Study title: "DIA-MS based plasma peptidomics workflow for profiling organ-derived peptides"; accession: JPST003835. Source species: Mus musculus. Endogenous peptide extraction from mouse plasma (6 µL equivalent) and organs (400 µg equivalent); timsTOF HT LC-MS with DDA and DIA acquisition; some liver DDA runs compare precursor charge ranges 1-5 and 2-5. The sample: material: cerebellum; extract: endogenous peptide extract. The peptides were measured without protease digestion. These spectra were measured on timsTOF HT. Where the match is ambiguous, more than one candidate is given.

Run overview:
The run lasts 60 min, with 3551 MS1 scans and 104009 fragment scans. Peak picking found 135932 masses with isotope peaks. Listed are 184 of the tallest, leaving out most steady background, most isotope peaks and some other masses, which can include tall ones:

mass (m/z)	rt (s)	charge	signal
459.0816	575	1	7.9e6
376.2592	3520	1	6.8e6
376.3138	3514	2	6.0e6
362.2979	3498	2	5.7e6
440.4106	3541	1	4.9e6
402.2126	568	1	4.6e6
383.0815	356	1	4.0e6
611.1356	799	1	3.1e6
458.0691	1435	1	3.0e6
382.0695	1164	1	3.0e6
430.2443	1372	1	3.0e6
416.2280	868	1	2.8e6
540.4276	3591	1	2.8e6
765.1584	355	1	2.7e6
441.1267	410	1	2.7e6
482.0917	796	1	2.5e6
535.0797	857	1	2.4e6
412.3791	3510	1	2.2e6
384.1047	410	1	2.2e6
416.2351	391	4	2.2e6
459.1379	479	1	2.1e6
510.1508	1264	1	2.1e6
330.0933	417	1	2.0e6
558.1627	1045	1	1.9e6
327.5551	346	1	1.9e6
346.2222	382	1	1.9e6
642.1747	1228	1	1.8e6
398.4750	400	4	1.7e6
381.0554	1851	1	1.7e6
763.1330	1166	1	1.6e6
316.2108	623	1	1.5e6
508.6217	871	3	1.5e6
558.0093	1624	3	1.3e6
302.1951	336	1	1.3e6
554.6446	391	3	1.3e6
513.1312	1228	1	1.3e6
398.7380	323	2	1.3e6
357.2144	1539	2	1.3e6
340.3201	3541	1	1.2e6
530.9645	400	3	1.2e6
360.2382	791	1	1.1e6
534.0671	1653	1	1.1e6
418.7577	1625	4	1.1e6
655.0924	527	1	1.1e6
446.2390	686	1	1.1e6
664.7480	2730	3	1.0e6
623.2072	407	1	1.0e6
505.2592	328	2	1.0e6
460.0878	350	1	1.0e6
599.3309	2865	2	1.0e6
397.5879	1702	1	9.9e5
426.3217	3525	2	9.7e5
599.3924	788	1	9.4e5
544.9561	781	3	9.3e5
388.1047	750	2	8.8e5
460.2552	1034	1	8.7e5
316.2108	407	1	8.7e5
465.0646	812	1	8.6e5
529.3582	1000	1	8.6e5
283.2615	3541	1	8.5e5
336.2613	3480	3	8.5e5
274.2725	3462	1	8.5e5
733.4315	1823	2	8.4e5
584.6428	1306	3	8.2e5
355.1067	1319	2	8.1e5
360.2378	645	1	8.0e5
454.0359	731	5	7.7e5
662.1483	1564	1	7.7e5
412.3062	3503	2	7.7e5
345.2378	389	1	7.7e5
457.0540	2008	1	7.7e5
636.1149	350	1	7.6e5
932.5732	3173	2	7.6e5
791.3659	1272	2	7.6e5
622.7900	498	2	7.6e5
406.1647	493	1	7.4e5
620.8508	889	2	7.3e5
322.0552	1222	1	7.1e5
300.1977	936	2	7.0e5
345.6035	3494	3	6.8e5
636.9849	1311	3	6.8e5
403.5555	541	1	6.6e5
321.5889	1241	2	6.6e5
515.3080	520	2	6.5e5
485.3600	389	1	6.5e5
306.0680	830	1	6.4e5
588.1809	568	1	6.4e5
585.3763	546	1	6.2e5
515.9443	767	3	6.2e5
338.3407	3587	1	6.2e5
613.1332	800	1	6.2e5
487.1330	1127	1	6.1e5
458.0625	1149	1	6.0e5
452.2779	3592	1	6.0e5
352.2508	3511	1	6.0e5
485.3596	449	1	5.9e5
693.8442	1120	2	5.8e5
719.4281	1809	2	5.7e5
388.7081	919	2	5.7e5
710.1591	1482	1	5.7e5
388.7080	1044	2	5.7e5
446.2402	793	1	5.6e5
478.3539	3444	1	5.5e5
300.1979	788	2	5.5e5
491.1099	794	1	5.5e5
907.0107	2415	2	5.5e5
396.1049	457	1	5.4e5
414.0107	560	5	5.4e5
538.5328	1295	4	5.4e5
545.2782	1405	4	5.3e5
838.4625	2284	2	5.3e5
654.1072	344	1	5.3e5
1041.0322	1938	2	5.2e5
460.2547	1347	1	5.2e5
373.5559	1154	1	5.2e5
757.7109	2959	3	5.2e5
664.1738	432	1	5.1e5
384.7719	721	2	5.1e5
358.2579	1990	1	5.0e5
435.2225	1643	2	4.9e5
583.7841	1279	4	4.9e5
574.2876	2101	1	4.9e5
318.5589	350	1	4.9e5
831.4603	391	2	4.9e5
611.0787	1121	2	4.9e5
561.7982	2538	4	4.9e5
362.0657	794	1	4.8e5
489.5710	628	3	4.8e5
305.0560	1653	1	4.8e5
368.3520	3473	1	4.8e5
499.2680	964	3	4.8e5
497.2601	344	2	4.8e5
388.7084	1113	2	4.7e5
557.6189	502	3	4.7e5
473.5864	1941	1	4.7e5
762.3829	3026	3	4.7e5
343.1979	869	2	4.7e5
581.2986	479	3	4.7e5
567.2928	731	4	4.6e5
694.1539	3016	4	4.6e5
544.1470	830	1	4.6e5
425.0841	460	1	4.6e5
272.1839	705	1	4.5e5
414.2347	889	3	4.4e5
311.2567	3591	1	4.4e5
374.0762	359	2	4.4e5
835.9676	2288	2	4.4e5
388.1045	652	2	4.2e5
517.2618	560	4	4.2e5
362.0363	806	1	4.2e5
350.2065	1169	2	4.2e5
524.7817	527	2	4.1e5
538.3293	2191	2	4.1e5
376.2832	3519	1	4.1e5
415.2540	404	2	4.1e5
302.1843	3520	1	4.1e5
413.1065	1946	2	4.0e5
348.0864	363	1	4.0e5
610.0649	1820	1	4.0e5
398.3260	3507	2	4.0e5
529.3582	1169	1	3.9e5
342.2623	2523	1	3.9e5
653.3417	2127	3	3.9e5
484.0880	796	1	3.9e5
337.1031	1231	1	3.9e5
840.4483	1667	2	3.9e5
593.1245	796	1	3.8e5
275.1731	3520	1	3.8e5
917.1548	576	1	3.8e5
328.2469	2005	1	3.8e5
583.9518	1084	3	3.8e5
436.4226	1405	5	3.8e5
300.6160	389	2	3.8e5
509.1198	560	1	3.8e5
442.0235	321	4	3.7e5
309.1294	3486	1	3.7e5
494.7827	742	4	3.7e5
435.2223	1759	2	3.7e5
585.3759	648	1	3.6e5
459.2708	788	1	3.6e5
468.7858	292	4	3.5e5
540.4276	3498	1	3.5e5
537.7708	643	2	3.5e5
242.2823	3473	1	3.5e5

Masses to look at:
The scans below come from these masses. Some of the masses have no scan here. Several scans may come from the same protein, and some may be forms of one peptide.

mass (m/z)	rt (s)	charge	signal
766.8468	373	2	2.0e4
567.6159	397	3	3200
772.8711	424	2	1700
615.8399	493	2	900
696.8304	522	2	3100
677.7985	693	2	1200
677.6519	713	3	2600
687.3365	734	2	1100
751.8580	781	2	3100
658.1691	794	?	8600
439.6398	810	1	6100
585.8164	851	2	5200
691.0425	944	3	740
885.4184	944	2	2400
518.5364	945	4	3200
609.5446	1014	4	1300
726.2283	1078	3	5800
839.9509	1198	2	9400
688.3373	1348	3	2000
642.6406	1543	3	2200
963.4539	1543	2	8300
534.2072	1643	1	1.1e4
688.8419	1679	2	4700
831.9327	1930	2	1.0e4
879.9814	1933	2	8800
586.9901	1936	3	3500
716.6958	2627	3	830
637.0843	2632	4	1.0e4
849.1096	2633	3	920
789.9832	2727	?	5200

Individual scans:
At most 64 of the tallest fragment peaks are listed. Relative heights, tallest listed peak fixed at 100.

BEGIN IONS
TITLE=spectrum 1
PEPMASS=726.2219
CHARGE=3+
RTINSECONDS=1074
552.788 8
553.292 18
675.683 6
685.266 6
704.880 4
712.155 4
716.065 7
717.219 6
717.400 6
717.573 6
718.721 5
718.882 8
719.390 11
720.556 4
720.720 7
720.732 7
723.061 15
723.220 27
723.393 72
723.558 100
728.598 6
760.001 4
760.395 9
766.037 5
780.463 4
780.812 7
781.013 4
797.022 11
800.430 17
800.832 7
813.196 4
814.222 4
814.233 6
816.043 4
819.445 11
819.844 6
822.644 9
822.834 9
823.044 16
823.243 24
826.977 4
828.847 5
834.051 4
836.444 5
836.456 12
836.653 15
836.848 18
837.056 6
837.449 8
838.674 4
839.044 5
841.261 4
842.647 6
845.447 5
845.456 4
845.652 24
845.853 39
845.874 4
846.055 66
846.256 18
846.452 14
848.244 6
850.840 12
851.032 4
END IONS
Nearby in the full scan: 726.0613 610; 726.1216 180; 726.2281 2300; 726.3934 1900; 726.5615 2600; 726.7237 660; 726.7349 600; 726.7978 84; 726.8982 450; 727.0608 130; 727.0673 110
Best candidate: unidentified

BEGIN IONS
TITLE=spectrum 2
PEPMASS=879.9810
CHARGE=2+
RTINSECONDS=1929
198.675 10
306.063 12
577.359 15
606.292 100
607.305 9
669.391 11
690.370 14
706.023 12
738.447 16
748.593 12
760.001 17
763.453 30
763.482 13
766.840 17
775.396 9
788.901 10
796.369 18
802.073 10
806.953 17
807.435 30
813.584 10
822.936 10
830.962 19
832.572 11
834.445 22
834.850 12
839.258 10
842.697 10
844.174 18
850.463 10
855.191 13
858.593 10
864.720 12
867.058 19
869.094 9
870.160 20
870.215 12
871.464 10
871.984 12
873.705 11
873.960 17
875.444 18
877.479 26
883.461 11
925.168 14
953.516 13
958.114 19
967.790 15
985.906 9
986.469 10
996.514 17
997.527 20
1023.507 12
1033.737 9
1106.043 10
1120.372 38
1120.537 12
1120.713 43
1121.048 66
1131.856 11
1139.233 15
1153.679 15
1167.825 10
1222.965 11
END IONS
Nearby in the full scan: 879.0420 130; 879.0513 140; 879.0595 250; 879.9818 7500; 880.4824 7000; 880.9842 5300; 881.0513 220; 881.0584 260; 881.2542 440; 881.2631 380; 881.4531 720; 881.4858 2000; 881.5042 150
Best candidate: VPERAPLPPPVPSQFQ [90%]
From: Neurosecretory protein VGF (Vgf, Q0VGU4)
What each peak is: y5 at 606.29; b13++ at 669.39; b7 at 763.45; b15++ at 806.95; precursor-NH3++ at 871.46; y9 at 996.51; b11 at 1153.68

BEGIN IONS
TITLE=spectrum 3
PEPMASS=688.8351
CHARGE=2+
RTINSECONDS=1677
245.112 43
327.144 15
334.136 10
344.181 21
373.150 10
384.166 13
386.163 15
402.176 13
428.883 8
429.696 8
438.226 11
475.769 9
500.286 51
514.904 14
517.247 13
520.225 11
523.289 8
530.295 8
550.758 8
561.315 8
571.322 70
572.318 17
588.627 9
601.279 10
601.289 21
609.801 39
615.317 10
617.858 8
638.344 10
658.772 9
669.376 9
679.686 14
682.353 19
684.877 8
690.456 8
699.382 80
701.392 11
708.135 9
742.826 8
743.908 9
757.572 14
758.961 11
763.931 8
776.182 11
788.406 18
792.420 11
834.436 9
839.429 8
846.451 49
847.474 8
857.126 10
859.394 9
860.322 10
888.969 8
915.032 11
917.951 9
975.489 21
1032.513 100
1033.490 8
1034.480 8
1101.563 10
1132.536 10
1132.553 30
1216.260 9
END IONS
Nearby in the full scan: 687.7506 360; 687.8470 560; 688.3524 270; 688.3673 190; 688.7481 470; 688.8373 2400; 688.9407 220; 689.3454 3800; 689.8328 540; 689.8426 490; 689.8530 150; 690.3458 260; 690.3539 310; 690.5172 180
Best candidate: ASWGEFQARVPE [99%]
From: Neurosecretory protein VGF (Vgf, Q0VGU4)
What each peak is: y2 at 245.11; b3-H2O at 327.14; y3 at 344.18; int(WGE) at 373.15; b4-H2O at 384.17; b4 at 402.18; y4 at 500.29; b9++ at 517.25; int(WGEF) at 520.23; y5 at 571.32; y10-NH3++ at 601.29; y10++ at 609.80; b11++ at 615.32; y6-NH3 at 682.35; y6 at 699.38; y7 at 846.45; y8 at 975.49; y9 at 1032.51; b9 at 1033.49; b10 at 1132.55

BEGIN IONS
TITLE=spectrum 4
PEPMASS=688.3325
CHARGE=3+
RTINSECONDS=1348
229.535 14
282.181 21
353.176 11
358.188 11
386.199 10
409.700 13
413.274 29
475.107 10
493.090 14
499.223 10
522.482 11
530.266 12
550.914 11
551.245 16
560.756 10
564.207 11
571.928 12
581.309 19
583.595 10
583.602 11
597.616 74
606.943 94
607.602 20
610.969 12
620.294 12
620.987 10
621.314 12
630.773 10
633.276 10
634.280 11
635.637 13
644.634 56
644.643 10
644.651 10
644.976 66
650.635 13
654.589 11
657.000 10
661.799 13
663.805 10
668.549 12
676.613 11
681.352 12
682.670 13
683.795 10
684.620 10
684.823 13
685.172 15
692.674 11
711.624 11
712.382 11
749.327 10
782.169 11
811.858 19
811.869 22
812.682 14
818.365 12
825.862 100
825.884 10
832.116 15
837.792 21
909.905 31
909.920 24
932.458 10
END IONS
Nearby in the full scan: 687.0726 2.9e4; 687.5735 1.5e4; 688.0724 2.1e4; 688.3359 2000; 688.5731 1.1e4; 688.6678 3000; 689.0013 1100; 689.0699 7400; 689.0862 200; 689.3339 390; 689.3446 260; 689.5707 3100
Best candidate: SDQSERAEQPHTFHPALL [60%]
From: Protein preY, mitochondrial (Pyurf, Q9D1C3), if the peptide is right
What each peak is: y4 at 413.27; b11++ at 633.28; b12++ at 683.80; b14++ at 825.86; b16++ at 909.91

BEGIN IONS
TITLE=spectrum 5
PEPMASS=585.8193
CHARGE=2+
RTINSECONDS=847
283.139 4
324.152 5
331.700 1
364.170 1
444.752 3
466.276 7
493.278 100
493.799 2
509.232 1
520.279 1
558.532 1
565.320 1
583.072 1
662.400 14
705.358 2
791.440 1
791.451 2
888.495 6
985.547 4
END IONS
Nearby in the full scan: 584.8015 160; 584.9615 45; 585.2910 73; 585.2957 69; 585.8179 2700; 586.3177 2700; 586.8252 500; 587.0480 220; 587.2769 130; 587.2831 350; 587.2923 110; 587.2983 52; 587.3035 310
Best candidate: NAPPEPVPPPR [95%]
From: Neurosecretory protein VGF (Vgf, Q0VGU4)
What each peak is: b3 at 283.14; y6++ at 331.70; y8++ at 444.75; y4 at 466.28; y9++ at 493.28; b5 at 509.23; y10-NH3++ at 520.28; y6 at 662.40; b7 at 705.36; y7 at 791.44; y8 at 888.50; y9 at 985.55

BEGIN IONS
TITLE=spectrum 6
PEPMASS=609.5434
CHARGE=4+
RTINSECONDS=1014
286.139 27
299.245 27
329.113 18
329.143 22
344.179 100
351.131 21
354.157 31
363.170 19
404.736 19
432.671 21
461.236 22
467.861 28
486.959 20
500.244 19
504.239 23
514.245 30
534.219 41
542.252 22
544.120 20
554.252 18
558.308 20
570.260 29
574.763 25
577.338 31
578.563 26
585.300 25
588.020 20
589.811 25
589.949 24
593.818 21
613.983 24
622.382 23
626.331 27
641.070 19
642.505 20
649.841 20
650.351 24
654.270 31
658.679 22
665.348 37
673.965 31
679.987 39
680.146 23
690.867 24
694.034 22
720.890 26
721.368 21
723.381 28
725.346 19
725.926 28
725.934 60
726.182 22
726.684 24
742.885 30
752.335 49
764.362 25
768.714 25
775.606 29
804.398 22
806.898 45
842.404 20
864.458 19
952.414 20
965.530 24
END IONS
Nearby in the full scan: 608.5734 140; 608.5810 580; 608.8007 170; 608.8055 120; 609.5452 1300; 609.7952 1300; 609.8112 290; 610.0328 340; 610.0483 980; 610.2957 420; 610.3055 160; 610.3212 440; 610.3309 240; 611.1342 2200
Best candidate: SEHNGQVAEDAVSRPKDDGVPEV [60%]
From: Neurosecretory protein VGF (Vgf, Q0VGU4), if the peptide is right
What each peak is: y3 at 344.18; b10++ at 534.22; b13-NH3++ at 654.27; b7 at 752.34; y15++ at 806.90; y16++ at 842.40; b9 at 952.41

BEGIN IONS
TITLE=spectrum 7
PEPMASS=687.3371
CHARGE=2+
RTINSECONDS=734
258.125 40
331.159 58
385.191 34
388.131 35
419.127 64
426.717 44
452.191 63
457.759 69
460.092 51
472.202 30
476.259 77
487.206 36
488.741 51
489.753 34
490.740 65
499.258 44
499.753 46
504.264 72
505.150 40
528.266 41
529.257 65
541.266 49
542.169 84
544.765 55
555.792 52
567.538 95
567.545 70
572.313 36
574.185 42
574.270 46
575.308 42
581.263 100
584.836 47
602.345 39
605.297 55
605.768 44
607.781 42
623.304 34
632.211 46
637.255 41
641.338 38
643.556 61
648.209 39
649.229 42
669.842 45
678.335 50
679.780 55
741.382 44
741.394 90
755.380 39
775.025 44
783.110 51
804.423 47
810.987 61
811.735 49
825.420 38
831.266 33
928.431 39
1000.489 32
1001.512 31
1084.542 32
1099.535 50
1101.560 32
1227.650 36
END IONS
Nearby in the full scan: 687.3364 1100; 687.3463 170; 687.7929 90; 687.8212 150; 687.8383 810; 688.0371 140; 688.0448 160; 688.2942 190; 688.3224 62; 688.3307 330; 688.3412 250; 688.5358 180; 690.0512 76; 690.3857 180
Best candidate: DLGGRELQETQQ [90%]
From: Neurosecretory protein VGF (Vgf, Q0VGU4)
What each peak is: b8-NH3++ at 426.72; y4-H2O at 487.21; b9-H2O++ at 490.74; b5 at 499.26; b9++ at 499.75; b10-H2O++ at 541.27; y9++ at 544.77; b11-H2O++ at 605.30; precursor-H2O++ at 678.34; b7 at 741.39; b10 at 1099.54

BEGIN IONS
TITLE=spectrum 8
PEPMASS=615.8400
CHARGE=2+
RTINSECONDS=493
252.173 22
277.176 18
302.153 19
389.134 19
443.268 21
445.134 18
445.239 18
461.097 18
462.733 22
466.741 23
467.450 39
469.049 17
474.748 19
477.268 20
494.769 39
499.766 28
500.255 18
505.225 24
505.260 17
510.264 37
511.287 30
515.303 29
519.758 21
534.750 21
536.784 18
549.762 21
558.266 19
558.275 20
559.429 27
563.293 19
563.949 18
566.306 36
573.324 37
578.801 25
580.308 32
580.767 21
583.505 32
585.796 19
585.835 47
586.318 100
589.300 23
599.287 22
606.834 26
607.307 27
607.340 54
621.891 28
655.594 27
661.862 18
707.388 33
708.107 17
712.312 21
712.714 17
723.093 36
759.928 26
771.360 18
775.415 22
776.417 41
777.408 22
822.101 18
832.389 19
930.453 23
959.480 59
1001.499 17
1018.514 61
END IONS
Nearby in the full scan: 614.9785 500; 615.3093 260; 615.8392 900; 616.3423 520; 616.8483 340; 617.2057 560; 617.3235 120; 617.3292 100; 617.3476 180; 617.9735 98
Best candidate: no reliable match

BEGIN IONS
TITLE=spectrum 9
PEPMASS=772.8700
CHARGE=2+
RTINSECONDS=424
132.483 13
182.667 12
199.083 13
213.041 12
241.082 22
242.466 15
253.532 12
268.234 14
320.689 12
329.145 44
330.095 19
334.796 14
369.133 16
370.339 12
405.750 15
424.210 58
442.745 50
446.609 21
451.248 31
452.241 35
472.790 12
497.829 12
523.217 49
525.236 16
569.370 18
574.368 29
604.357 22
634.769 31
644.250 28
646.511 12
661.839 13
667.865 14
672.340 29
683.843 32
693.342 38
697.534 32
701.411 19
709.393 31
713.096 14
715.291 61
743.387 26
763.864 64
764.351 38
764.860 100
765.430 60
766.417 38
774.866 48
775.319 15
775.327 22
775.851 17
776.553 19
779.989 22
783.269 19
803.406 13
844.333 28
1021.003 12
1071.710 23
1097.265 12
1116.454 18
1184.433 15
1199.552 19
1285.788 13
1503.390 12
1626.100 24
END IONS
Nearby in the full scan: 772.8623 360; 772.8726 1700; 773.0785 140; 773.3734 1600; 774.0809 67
Best candidate: unidentified

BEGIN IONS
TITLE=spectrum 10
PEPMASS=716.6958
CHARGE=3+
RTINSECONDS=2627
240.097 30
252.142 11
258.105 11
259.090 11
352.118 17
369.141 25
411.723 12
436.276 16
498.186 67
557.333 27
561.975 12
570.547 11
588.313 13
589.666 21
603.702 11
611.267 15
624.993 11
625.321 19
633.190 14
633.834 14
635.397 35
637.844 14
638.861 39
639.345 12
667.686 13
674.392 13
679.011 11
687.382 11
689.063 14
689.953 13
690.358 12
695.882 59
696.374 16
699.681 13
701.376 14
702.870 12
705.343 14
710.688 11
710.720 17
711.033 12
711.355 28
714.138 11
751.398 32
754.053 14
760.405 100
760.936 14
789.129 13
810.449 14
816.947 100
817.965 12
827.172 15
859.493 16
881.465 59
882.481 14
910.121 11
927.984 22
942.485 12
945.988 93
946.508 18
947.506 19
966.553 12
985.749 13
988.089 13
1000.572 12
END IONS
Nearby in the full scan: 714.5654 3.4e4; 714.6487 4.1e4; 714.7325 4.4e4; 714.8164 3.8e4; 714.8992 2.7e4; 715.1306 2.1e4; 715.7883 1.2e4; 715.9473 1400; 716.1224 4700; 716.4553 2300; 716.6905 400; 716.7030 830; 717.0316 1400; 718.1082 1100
Best candidate: EQEELENYIEHVLLHRP [99%]
From: Neurosecretory protein VGF (Vgf, Q0VGU4)
What each peak is: b2-H2O at 240.10; b2 at 258.11; int(EE) at 259.09; b3-H2O at 369.14; b4-H2O at 498.19; y9++ at 557.33; b5-H2O at 611.27; y5 at 635.40; y10++ at 638.86; y11++ at 695.88; precursor-H2O+++ at 710.69; y12-H2O++ at 751.40; y12++ at 760.41; y13++ at 816.95; y14++ at 881.47; y15++ at 945.99; y8 at 1000.57

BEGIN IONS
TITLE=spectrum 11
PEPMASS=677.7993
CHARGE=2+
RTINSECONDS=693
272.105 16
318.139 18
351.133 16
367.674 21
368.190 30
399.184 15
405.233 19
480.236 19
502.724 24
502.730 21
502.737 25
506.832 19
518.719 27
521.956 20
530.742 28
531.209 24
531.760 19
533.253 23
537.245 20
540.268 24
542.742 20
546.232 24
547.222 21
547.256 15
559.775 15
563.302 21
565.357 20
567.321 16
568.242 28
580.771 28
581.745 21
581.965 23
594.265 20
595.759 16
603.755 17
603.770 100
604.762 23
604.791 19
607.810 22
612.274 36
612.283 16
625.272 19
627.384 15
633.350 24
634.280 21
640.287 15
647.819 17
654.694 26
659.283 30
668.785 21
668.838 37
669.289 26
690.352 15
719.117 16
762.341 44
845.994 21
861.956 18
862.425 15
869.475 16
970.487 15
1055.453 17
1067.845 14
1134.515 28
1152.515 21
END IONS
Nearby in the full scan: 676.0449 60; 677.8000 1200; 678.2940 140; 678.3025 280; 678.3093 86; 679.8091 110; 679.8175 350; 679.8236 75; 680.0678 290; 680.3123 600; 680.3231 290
Best candidate: AMVEHGHELSNM [90%]
From: Phospholipase ABHD3 (Abhd3, Q91ZH7)
What each peak is: y3 at 351.13; b9++ at 502.74; y9-NH3++ at 518.72; b10-H2O++ at 537.25; y10-NH3++ at 568.24; b11-H2O++ at 594.27; b6 at 625.27; precursor-H2O++ at 668.79; precursor-NH3++ at 669.29; b7 at 762.34; y10-H2O at 1134.52; y10 at 1152.52

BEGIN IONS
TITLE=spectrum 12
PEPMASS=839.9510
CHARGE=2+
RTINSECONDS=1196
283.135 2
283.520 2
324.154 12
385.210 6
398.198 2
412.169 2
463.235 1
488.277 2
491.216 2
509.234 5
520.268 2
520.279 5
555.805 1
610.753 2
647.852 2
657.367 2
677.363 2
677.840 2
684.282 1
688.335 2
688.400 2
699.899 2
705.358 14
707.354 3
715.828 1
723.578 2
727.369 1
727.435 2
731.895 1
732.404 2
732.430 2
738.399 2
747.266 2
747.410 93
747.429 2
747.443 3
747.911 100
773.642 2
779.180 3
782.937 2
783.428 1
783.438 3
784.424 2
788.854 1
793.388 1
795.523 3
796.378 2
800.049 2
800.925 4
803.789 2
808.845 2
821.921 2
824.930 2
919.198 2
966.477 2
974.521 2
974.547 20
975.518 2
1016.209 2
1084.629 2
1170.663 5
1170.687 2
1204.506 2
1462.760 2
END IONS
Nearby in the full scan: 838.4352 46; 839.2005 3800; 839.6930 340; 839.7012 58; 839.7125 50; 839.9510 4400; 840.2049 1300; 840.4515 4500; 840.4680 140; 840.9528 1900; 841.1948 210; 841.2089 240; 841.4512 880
Relative to scan 5, the neutral mass is about 508.26 Da heavier. Shared peaks include that scan's b3, b5 and b7. Shifted by that mass, divided by the ion's charge: scan 5's y4 to 974.55 (y10 here), y6 to 1170.66 (y12 here), y9++ to 747.41 (y15++ here).
Best candidate: NAPPEPVPPPRAAPAPT [90%]
From: Neurosecretory protein VGF (Vgf, Q0VGU4)
What each peak is: b3 at 283.14; int(PPE) at 324.15; y4 at 385.21; b5-H2O at 491.22; b5 at 509.23; int(PPEPV) at 520.28; b13++ at 647.85; a7 at 677.36; b7-NH3 at 688.34; b7 at 705.36; b15++ at 731.90; y15-H2O++ at 738.40; y15++ at 747.41; y15++ isotope at 747.91; y16++ at 782.94; y16++ isotope at 783.44; y10 at 974.55; y12 at 1170.66; b15 at 1462.76

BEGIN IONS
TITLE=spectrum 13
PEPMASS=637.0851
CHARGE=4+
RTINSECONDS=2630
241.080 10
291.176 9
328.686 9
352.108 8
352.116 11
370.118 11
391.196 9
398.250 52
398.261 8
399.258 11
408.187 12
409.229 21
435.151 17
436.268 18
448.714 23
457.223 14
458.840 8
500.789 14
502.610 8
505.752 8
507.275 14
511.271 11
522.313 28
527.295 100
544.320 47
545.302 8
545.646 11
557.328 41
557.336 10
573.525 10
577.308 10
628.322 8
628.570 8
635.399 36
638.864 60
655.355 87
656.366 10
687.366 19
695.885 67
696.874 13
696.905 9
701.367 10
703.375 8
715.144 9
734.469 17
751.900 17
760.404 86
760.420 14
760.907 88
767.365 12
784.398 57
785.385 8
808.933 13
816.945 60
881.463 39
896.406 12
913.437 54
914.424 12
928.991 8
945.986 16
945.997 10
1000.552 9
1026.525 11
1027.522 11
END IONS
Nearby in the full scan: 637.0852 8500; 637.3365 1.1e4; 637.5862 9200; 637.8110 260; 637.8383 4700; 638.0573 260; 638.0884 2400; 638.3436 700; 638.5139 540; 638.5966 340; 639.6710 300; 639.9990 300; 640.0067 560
Compared with scan 10, the neutral mass is about 397.25 Da heavier. Recurring here: that scan's y5, y9++, y10++, y11++, y12++, y13++, y14++ and y15++. Shifted by that mass: that scan's b2 to 655.36 (b5 here).
Best candidate: RLQEQEELENYIEHVLLHRP [99%]
From: Neurosecretory protein VGF (Vgf, Q0VGU4)
What each peak is: y7+++ at 291.18; int(NYI) at 391.20; b3 at 398.25; y3 at 409.23; y7++ at 436.27; b7-NH3++ at 448.71; b7++ at 457.22; y8++ at 500.79; y12+++ at 507.28; y4 at 522.31; b4 at 527.30; y9++ at 557.33; y5 at 635.40; y10++ at 638.86; b5 at 655.36; y11-NH3++ at 687.37; y11++ at 695.89; y6 at 734.47; y12-NH3++ at 751.90; y12++ at 760.40; y12++ isotope at 760.91; b6-NH3 at 767.37; b6 at 784.40; y13++ at 816.95; y14++ at 881.46; b7-NH3 at 896.41; b7 at 913.44; y15++ at 945.99; b8 at 1026.53; b8 isotope at 1027.52

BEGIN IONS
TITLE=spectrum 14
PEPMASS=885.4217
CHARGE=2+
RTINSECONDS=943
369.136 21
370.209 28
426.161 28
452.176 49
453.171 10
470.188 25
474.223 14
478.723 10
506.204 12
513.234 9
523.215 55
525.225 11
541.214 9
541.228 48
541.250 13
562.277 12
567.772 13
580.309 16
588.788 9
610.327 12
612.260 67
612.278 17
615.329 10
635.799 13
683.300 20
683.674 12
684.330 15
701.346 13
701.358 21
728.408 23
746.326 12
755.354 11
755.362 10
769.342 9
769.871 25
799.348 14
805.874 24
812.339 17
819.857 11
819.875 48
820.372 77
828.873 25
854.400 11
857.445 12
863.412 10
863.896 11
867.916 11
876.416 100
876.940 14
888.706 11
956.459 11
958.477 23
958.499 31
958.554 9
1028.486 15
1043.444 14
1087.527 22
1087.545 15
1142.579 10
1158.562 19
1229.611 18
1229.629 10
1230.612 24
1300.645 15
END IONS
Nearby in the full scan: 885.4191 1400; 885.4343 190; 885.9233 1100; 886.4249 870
Best candidate: [Gln->pyro-Glu]-QQETAAAETETRTHTL [99%]
From: Neurosecretory protein VGF (Vgf, Q0VGU4)
What each peak is: b3 at 369.14; y3 at 370.21; b4-H2O at 452.18; b4 at 470.19; b5-H2O at 523.22; b5 at 541.23; y5-NH3 at 610.33; b6 at 612.26; b7 at 683.30; y13++ at 701.35; y6 at 728.41; b14++ at 769.34; b8 at 812.34; b15++ at 819.88; b15++ isotope at 820.37; y7 at 857.45; precursor-H2O++ at 876.42; y8 at 958.50; y9 at 1087.55; y10 at 1158.56; y11 at 1229.61; y11 isotope at 1230.61; y12 at 1300.65

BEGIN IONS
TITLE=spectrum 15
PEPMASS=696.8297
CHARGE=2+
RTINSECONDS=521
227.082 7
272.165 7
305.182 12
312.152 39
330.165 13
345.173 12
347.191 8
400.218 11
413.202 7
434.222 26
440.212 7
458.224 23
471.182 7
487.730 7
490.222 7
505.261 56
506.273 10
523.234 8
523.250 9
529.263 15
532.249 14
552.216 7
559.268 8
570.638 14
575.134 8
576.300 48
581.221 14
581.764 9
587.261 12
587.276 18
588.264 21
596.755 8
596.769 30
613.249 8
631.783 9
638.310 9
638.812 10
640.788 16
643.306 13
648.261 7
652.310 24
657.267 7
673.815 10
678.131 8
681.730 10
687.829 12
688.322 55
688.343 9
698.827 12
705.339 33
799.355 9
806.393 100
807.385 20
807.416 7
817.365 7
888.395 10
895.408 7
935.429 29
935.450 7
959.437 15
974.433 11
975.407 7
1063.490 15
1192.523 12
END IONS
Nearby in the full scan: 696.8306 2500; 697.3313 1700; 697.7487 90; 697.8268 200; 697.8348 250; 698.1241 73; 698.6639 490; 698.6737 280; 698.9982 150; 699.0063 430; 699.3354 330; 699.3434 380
Best candidate: LSEQETEAAEKSA [99%]
From: Neuronal vesicle trafficking-associated protein 1 (Nsg1, Q62092)
What each peak is: y3 at 305.18; b3-H2O at 312.15; b3 at 330.17; int(AAEK) at 400.22; y4 at 434.22; b4-H2O at 440.21; b4 at 458.22; y5 at 505.26; y10-H2O++ at 523.25; y10++ at 532.25; y6-NH3 at 559.27; y6 at 576.30; b5 at 587.26; y11-NH3++ at 588.26; y11++ at 596.77; y12-NH3++ at 631.78; b12-H2O++ at 643.31; b12++ at 652.31; precursor-H2O++ at 687.83; b6 at 688.32; y7 at 705.34; b7-H2O at 799.36; y8 at 806.39; b7 at 817.37; b8 at 888.40; y9 at 935.43; b9 at 959.44; y10 at 1063.49; y11 at 1192.52

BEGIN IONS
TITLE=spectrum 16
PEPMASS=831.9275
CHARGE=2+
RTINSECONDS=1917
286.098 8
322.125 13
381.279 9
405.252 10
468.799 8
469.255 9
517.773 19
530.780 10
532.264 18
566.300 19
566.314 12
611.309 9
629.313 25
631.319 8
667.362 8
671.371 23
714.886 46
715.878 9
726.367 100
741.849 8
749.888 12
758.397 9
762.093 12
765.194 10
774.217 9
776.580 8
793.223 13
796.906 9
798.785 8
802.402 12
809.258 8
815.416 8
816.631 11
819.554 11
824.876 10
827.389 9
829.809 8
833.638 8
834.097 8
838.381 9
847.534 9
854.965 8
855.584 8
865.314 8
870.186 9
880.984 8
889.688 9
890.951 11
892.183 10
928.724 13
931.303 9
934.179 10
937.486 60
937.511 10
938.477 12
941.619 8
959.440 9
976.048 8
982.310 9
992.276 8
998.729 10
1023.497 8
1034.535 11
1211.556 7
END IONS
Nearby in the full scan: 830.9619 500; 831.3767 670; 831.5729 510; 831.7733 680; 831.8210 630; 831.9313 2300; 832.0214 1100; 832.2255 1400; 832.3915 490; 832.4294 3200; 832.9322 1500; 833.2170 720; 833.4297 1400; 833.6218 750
Best candidate: APPGRPDVFPPPLSSE [90%]
From: Neurosecretory protein VGF (Vgf, Q0VGU4)
What each peak is: y3 at 322.13; int(PPPL) at 405.25; b9++ at 469.26; b10++ at 517.77; y5 at 532.26; b11++ at 566.30; y6-H2O at 611.31; y6 at 629.31; b13++ at 671.37; b14++ at 714.89; y7 at 726.37; b15-NH3++ at 749.89; b15++ at 758.40; b9 at 937.49; b10 at 1034.54

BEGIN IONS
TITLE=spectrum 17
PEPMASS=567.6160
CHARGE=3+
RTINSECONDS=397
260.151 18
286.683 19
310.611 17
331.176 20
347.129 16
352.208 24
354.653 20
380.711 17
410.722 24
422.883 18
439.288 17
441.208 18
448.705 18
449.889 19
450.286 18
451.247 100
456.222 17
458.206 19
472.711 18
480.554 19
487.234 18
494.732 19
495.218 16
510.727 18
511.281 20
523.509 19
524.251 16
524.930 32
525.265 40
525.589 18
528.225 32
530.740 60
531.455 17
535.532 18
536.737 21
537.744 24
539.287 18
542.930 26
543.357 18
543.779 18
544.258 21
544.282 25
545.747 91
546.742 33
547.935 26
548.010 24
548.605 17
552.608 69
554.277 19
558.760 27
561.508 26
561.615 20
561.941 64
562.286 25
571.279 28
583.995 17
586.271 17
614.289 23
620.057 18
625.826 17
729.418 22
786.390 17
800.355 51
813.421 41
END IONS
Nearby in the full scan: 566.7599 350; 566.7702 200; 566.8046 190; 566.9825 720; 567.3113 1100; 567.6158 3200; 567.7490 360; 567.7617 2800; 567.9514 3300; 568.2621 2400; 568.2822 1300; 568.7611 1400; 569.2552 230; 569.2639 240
Best candidate: RAQEEADAEERRLQ [60%]
From: Neurosecretory protein VGF (Vgf, Q0VGU4), if the peptide is right
What each peak is: y4++ at 286.68; y7++ at 451.25; y9++ at 544.28; precursor-H2O+++ at 561.62; precursor-NH3+++ at 561.94; b5 at 614.29; b7 at 800.36; y6-NH3 at 813.42

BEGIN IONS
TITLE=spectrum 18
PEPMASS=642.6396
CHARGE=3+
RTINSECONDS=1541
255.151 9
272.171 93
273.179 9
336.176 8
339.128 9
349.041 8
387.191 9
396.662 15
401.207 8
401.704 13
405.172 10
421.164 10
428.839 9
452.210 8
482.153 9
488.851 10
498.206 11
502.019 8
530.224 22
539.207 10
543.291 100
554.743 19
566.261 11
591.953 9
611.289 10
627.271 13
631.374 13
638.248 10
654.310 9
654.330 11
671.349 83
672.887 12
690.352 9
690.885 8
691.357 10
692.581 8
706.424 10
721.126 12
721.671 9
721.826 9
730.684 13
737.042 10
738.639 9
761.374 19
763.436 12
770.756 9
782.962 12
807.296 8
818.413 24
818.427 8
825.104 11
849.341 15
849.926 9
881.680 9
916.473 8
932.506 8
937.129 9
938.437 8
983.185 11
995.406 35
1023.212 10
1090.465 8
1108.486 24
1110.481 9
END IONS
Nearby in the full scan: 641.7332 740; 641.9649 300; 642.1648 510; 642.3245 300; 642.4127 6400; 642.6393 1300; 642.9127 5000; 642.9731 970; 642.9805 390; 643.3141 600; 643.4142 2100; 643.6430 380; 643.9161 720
Best candidate: NPEPQDQGELFQGVDPR [90%]
From: Neurosecretory protein VGF (Vgf, Q0VGU4)
What each peak is: y2 at 272.17; y6++ at 336.18; y3 at 387.19; b4-NH3 at 421.16; int(PEPQ) at 452.21; y5 at 543.29; b5 at 566.26; y6-NH3 at 654.33; y6 at 671.35; y7 at 818.41; b8-NH3 at 849.34; b9 at 995.41; b10-H2O at 1090.47; b10 at 1108.49

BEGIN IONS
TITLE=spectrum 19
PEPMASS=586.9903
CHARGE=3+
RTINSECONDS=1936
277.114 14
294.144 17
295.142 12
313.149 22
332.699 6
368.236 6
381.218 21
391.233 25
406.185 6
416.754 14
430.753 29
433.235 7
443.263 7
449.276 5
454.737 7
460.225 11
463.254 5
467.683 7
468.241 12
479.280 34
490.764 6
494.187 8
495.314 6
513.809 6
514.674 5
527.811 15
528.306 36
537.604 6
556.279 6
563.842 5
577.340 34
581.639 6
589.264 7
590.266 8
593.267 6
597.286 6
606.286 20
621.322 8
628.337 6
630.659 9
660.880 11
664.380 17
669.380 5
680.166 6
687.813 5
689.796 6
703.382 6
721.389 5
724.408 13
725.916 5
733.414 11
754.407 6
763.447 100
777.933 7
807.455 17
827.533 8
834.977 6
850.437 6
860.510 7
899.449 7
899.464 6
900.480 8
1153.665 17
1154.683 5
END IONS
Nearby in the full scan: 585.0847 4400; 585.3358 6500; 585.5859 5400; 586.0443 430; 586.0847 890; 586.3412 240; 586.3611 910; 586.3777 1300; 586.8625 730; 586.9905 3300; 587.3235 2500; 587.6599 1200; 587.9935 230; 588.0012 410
Same neutral mass as scan 2, in a different charge state and at about the same time. Recurring here: that scan's b7, b11, b13++ and y5.
Best candidate: VPERAPLPPPVPSQFQ [90%]
From: Neurosecretory protein VGF (Vgf, Q0VGU4)
What each peak is: y2-NH3 at 277.11; y2 at 294.14; int(PSQ-H2O) at 295.14; int(PSQ) at 313.15; int(PPPV) at 391.23; b8++ at 430.75; b9++ at 479.28; b10++ at 527.81; b11++ at 577.34; y5-NH3 at 589.26; y5 at 606.29; b13-NH3++ at 660.88; int(PERAPL) at 664.38; b13++ at 669.38; b14-H2O++ at 724.41; b14++ at 733.41; b7 at 763.45; b8 at 860.51; y8 at 899.46; b11 at 1153.67

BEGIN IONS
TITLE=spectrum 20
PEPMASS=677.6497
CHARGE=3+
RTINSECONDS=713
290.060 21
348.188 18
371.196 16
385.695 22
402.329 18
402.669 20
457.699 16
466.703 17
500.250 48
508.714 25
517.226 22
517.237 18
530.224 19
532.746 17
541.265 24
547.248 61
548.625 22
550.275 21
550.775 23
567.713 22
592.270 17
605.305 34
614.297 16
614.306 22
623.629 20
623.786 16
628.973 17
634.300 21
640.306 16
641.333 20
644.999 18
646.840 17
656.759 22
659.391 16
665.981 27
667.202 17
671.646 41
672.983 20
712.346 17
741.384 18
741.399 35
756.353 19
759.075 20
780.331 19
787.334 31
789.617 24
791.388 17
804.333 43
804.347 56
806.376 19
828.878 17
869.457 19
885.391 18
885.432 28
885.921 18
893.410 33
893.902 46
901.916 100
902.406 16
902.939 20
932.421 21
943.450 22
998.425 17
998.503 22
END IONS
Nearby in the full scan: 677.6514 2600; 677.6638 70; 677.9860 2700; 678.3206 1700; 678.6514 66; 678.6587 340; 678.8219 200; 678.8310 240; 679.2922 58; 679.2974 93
Best candidate: DLGGRELQETQQERENE [99%]
From: Neurosecretory protein VGF (Vgf, Q0VGU4)
What each peak is: b7++ at 371.20; y7-H2O++ at 457.70; y7++ at 466.70; y8-NH3++ at 508.71; y8++ at 517.23; y4-NH3 at 530.22; b10-H2O++ at 541.27; y4 at 547.25; b10++ at 550.28; b10++ isotope at 550.78; b11-H2O++ at 605.31; b11++ at 614.31; precursor-H2O+++ at 671.65; b7 at 741.38; y6-NH3 at 787.33; y6 at 804.35; b8 at 869.46; b15++ at 885.43; y15-NH3++ at 893.41; y15++ at 901.92; y7 at 932.42; b9 at 998.50

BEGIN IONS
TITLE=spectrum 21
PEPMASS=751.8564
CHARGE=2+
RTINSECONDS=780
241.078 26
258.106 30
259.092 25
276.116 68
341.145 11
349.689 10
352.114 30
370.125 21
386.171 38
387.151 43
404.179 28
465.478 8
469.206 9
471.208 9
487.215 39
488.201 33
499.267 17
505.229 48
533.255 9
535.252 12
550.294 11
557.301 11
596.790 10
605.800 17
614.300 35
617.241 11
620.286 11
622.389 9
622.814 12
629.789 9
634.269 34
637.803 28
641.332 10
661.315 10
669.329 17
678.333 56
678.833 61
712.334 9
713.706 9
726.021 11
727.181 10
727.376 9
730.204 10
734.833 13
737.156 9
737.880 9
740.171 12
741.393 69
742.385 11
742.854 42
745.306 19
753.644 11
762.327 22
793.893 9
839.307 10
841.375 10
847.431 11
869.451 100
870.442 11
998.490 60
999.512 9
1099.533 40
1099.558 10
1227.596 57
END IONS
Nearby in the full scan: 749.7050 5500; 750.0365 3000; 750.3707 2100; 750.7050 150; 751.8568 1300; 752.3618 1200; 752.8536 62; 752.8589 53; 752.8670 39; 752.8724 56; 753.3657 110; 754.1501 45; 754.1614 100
Relative to scan 7, this peptide measures about 129.04 Da heavier. Shared peaks include that scan's b5, b7 and b10.
Best candidate: DLGGRELQETQQE [99%]
From: Neurosecretory protein VGF (Vgf, Q0VGU4)
What each peak is: y2-H2O at 258.11; y2-NH3 at 259.09; y2 at 276.12; y3-H2O at 386.17; y3-NH3 at 387.15; y3 at 404.18; y4-H2O at 487.22; y4-NH3 at 488.20; b5 at 499.27; y4 at 505.23; b11-NH3++ at 605.80; b11++ at 614.30; y5-NH3 at 617.24; y5 at 634.27; y11++ at 637.80; b12-H2O++ at 669.33; b12++ at 678.33; b12++ isotope at 678.83; b7 at 741.39; precursor-H2O++ at 742.85; y6-NH3 at 745.31; y6 at 762.33; b8 at 869.45; b9 at 998.49; b10 at 1099.53; b11 at 1227.60

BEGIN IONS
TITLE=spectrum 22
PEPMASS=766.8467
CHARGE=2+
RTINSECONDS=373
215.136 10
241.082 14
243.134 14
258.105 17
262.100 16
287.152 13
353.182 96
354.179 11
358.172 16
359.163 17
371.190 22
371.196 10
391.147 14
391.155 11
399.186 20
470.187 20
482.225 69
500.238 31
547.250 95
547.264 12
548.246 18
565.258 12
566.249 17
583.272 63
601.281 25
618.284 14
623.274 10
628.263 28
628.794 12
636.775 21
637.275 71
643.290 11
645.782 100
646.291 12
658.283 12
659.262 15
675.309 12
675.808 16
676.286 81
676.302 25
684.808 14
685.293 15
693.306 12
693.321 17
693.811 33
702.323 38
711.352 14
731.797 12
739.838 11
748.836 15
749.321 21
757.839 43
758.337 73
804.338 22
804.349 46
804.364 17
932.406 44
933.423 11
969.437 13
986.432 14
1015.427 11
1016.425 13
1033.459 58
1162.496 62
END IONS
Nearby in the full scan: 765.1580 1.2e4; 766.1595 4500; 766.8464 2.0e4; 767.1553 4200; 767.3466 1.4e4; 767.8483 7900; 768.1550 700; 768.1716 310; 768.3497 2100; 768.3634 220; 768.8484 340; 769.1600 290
Compared with scan 20, the neutral mass is about 498.25 Da lighter. Recurring here: that scan's y4, y6 and y7. Moved by the same mass: that scan's b7 to 243.13 (b2 here).
Best candidate: ELQETQQERENE [99%]
From: Neurosecretory protein VGF (Vgf, Q0VGU4)
What each peak is: a2 at 215.14; b2 at 243.13; y2 at 262.10; b3-H2O at 353.18; int(TQQ) at 358.17; b3 at 371.19; y3 at 391.15; b4-H2O at 482.23; b4 at 500.24; y4 at 547.25; b5-H2O at 583.27; b5 at 601.28; y10-H2O++ at 636.78; y10-NH3++ at 637.28; y10++ at 645.78; y5-H2O at 658.28; y5-NH3 at 659.26; y5 at 676.29; b11-NH3++ at 684.81; b11++ at 693.32; y11-NH3++ at 693.81; y11++ at 702.32; precursor-H2O++ at 757.84; precursor-NH3++ at 758.34; y6 at 804.35; y7 at 932.41; b8 at 986.43; y8-H2O at 1015.43; y8-NH3 at 1016.43; y8 at 1033.46; y9 at 1162.50

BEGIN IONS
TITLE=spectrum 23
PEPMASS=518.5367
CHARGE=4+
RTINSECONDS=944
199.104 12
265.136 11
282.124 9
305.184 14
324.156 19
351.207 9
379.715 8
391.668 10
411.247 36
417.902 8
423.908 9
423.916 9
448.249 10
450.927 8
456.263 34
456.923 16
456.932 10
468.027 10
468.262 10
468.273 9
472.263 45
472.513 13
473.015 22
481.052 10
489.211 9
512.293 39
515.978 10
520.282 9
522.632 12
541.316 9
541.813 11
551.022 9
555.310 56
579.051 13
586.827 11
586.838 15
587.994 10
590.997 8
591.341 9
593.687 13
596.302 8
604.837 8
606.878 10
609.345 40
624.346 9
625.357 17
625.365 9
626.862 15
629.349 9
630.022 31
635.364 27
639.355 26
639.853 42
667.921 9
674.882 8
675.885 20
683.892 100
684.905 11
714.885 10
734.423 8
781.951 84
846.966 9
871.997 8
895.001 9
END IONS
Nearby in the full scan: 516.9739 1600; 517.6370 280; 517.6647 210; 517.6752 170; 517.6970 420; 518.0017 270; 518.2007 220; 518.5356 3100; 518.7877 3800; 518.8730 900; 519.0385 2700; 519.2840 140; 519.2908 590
Best candidate: NAPPEPVPPPRAAPAPTHVR [90%]
From: Neurosecretory protein VGF (Vgf, Q0VGU4)
What each peak is: int(PPE) at 324.16; y3 at 411.25; y12+++ at 423.91; y13+++ at 456.26; y18++++ at 472.26; y18++++ isotope at 472.51; y4 at 512.29; y11++ at 586.84; y5-H2O at 591.34; y5 at 609.35; y18+++ at 629.35; y12++ at 635.36; y13-H2O++ at 674.88; y13++ at 683.89; y15++ at 781.95; y17++ at 895.00

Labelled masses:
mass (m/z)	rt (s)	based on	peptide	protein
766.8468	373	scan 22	ELQETQQERENE	Vgf
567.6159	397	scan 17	RAQEEADAEERRLQ (uncertain)	Vgf, if the peptide is right
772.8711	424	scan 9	no label	-
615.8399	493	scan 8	no label	-
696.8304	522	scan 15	LSEQETEAAEKSA	Nsg1
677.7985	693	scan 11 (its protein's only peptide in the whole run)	AMVEHGHELSNM	Abhd3 (rests on one peptide)
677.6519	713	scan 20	DLGGRELQETQQERENE	Vgf
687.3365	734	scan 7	DLGGRELQETQQ	Vgf
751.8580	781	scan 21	DLGGRELQETQQE	Vgf
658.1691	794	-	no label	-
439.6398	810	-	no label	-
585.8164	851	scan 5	NAPPEPVPPPR	Vgf
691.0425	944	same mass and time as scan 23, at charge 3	NAPPEPVPPPRAAPAPTHVR	Vgf
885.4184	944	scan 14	[Gln->pyro-Glu]-QQETAAAETETRTHTL	Vgf
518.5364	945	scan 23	NAPPEPVPPPRAAPAPTHVR	Vgf
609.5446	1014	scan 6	SEHNGQVAEDAVSRPKDDGVPEV (uncertain)	Vgf, if the peptide is right
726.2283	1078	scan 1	no label	-
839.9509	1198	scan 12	NAPPEPVPPPRAAPAPT	Vgf
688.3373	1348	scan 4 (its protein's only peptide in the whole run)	SDQSERAEQPHTFHPALL (uncertain)	Pyurf, if the peptide is right (rests on one peptide)
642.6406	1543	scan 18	NPEPQDQGELFQGVDPR	Vgf
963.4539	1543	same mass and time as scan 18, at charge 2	NPEPQDQGELFQGVDPR	Vgf
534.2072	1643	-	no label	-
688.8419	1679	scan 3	ASWGEFQARVPE	Vgf
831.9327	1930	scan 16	APPGRPDVFPPPLSSE	Vgf
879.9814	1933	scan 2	VPERAPLPPPVPSQFQ	Vgf
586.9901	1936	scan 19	VPERAPLPPPVPSQFQ	Vgf
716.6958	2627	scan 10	EQEELENYIEHVLLHRP	Vgf
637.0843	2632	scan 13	RLQEQEELENYIEHVLLHRP	Vgf
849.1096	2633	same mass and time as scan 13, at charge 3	RLQEQEELENYIEHVLLHRP	Vgf
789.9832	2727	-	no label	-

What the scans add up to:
- Scans 2, 3, 5, 7, 10, 12, 13, 14, 16, 18, 19, 20, 21, 22 and 23: 14 peptides of Neurosecretory protein VGF (Vgf, Q0VGU4). These scans cover residues 24-39, 65-81, 180-195, 211-235, 348-364, 489-508 and 598-617 of its 617 residues. Scans 6 and 17 may belong here too.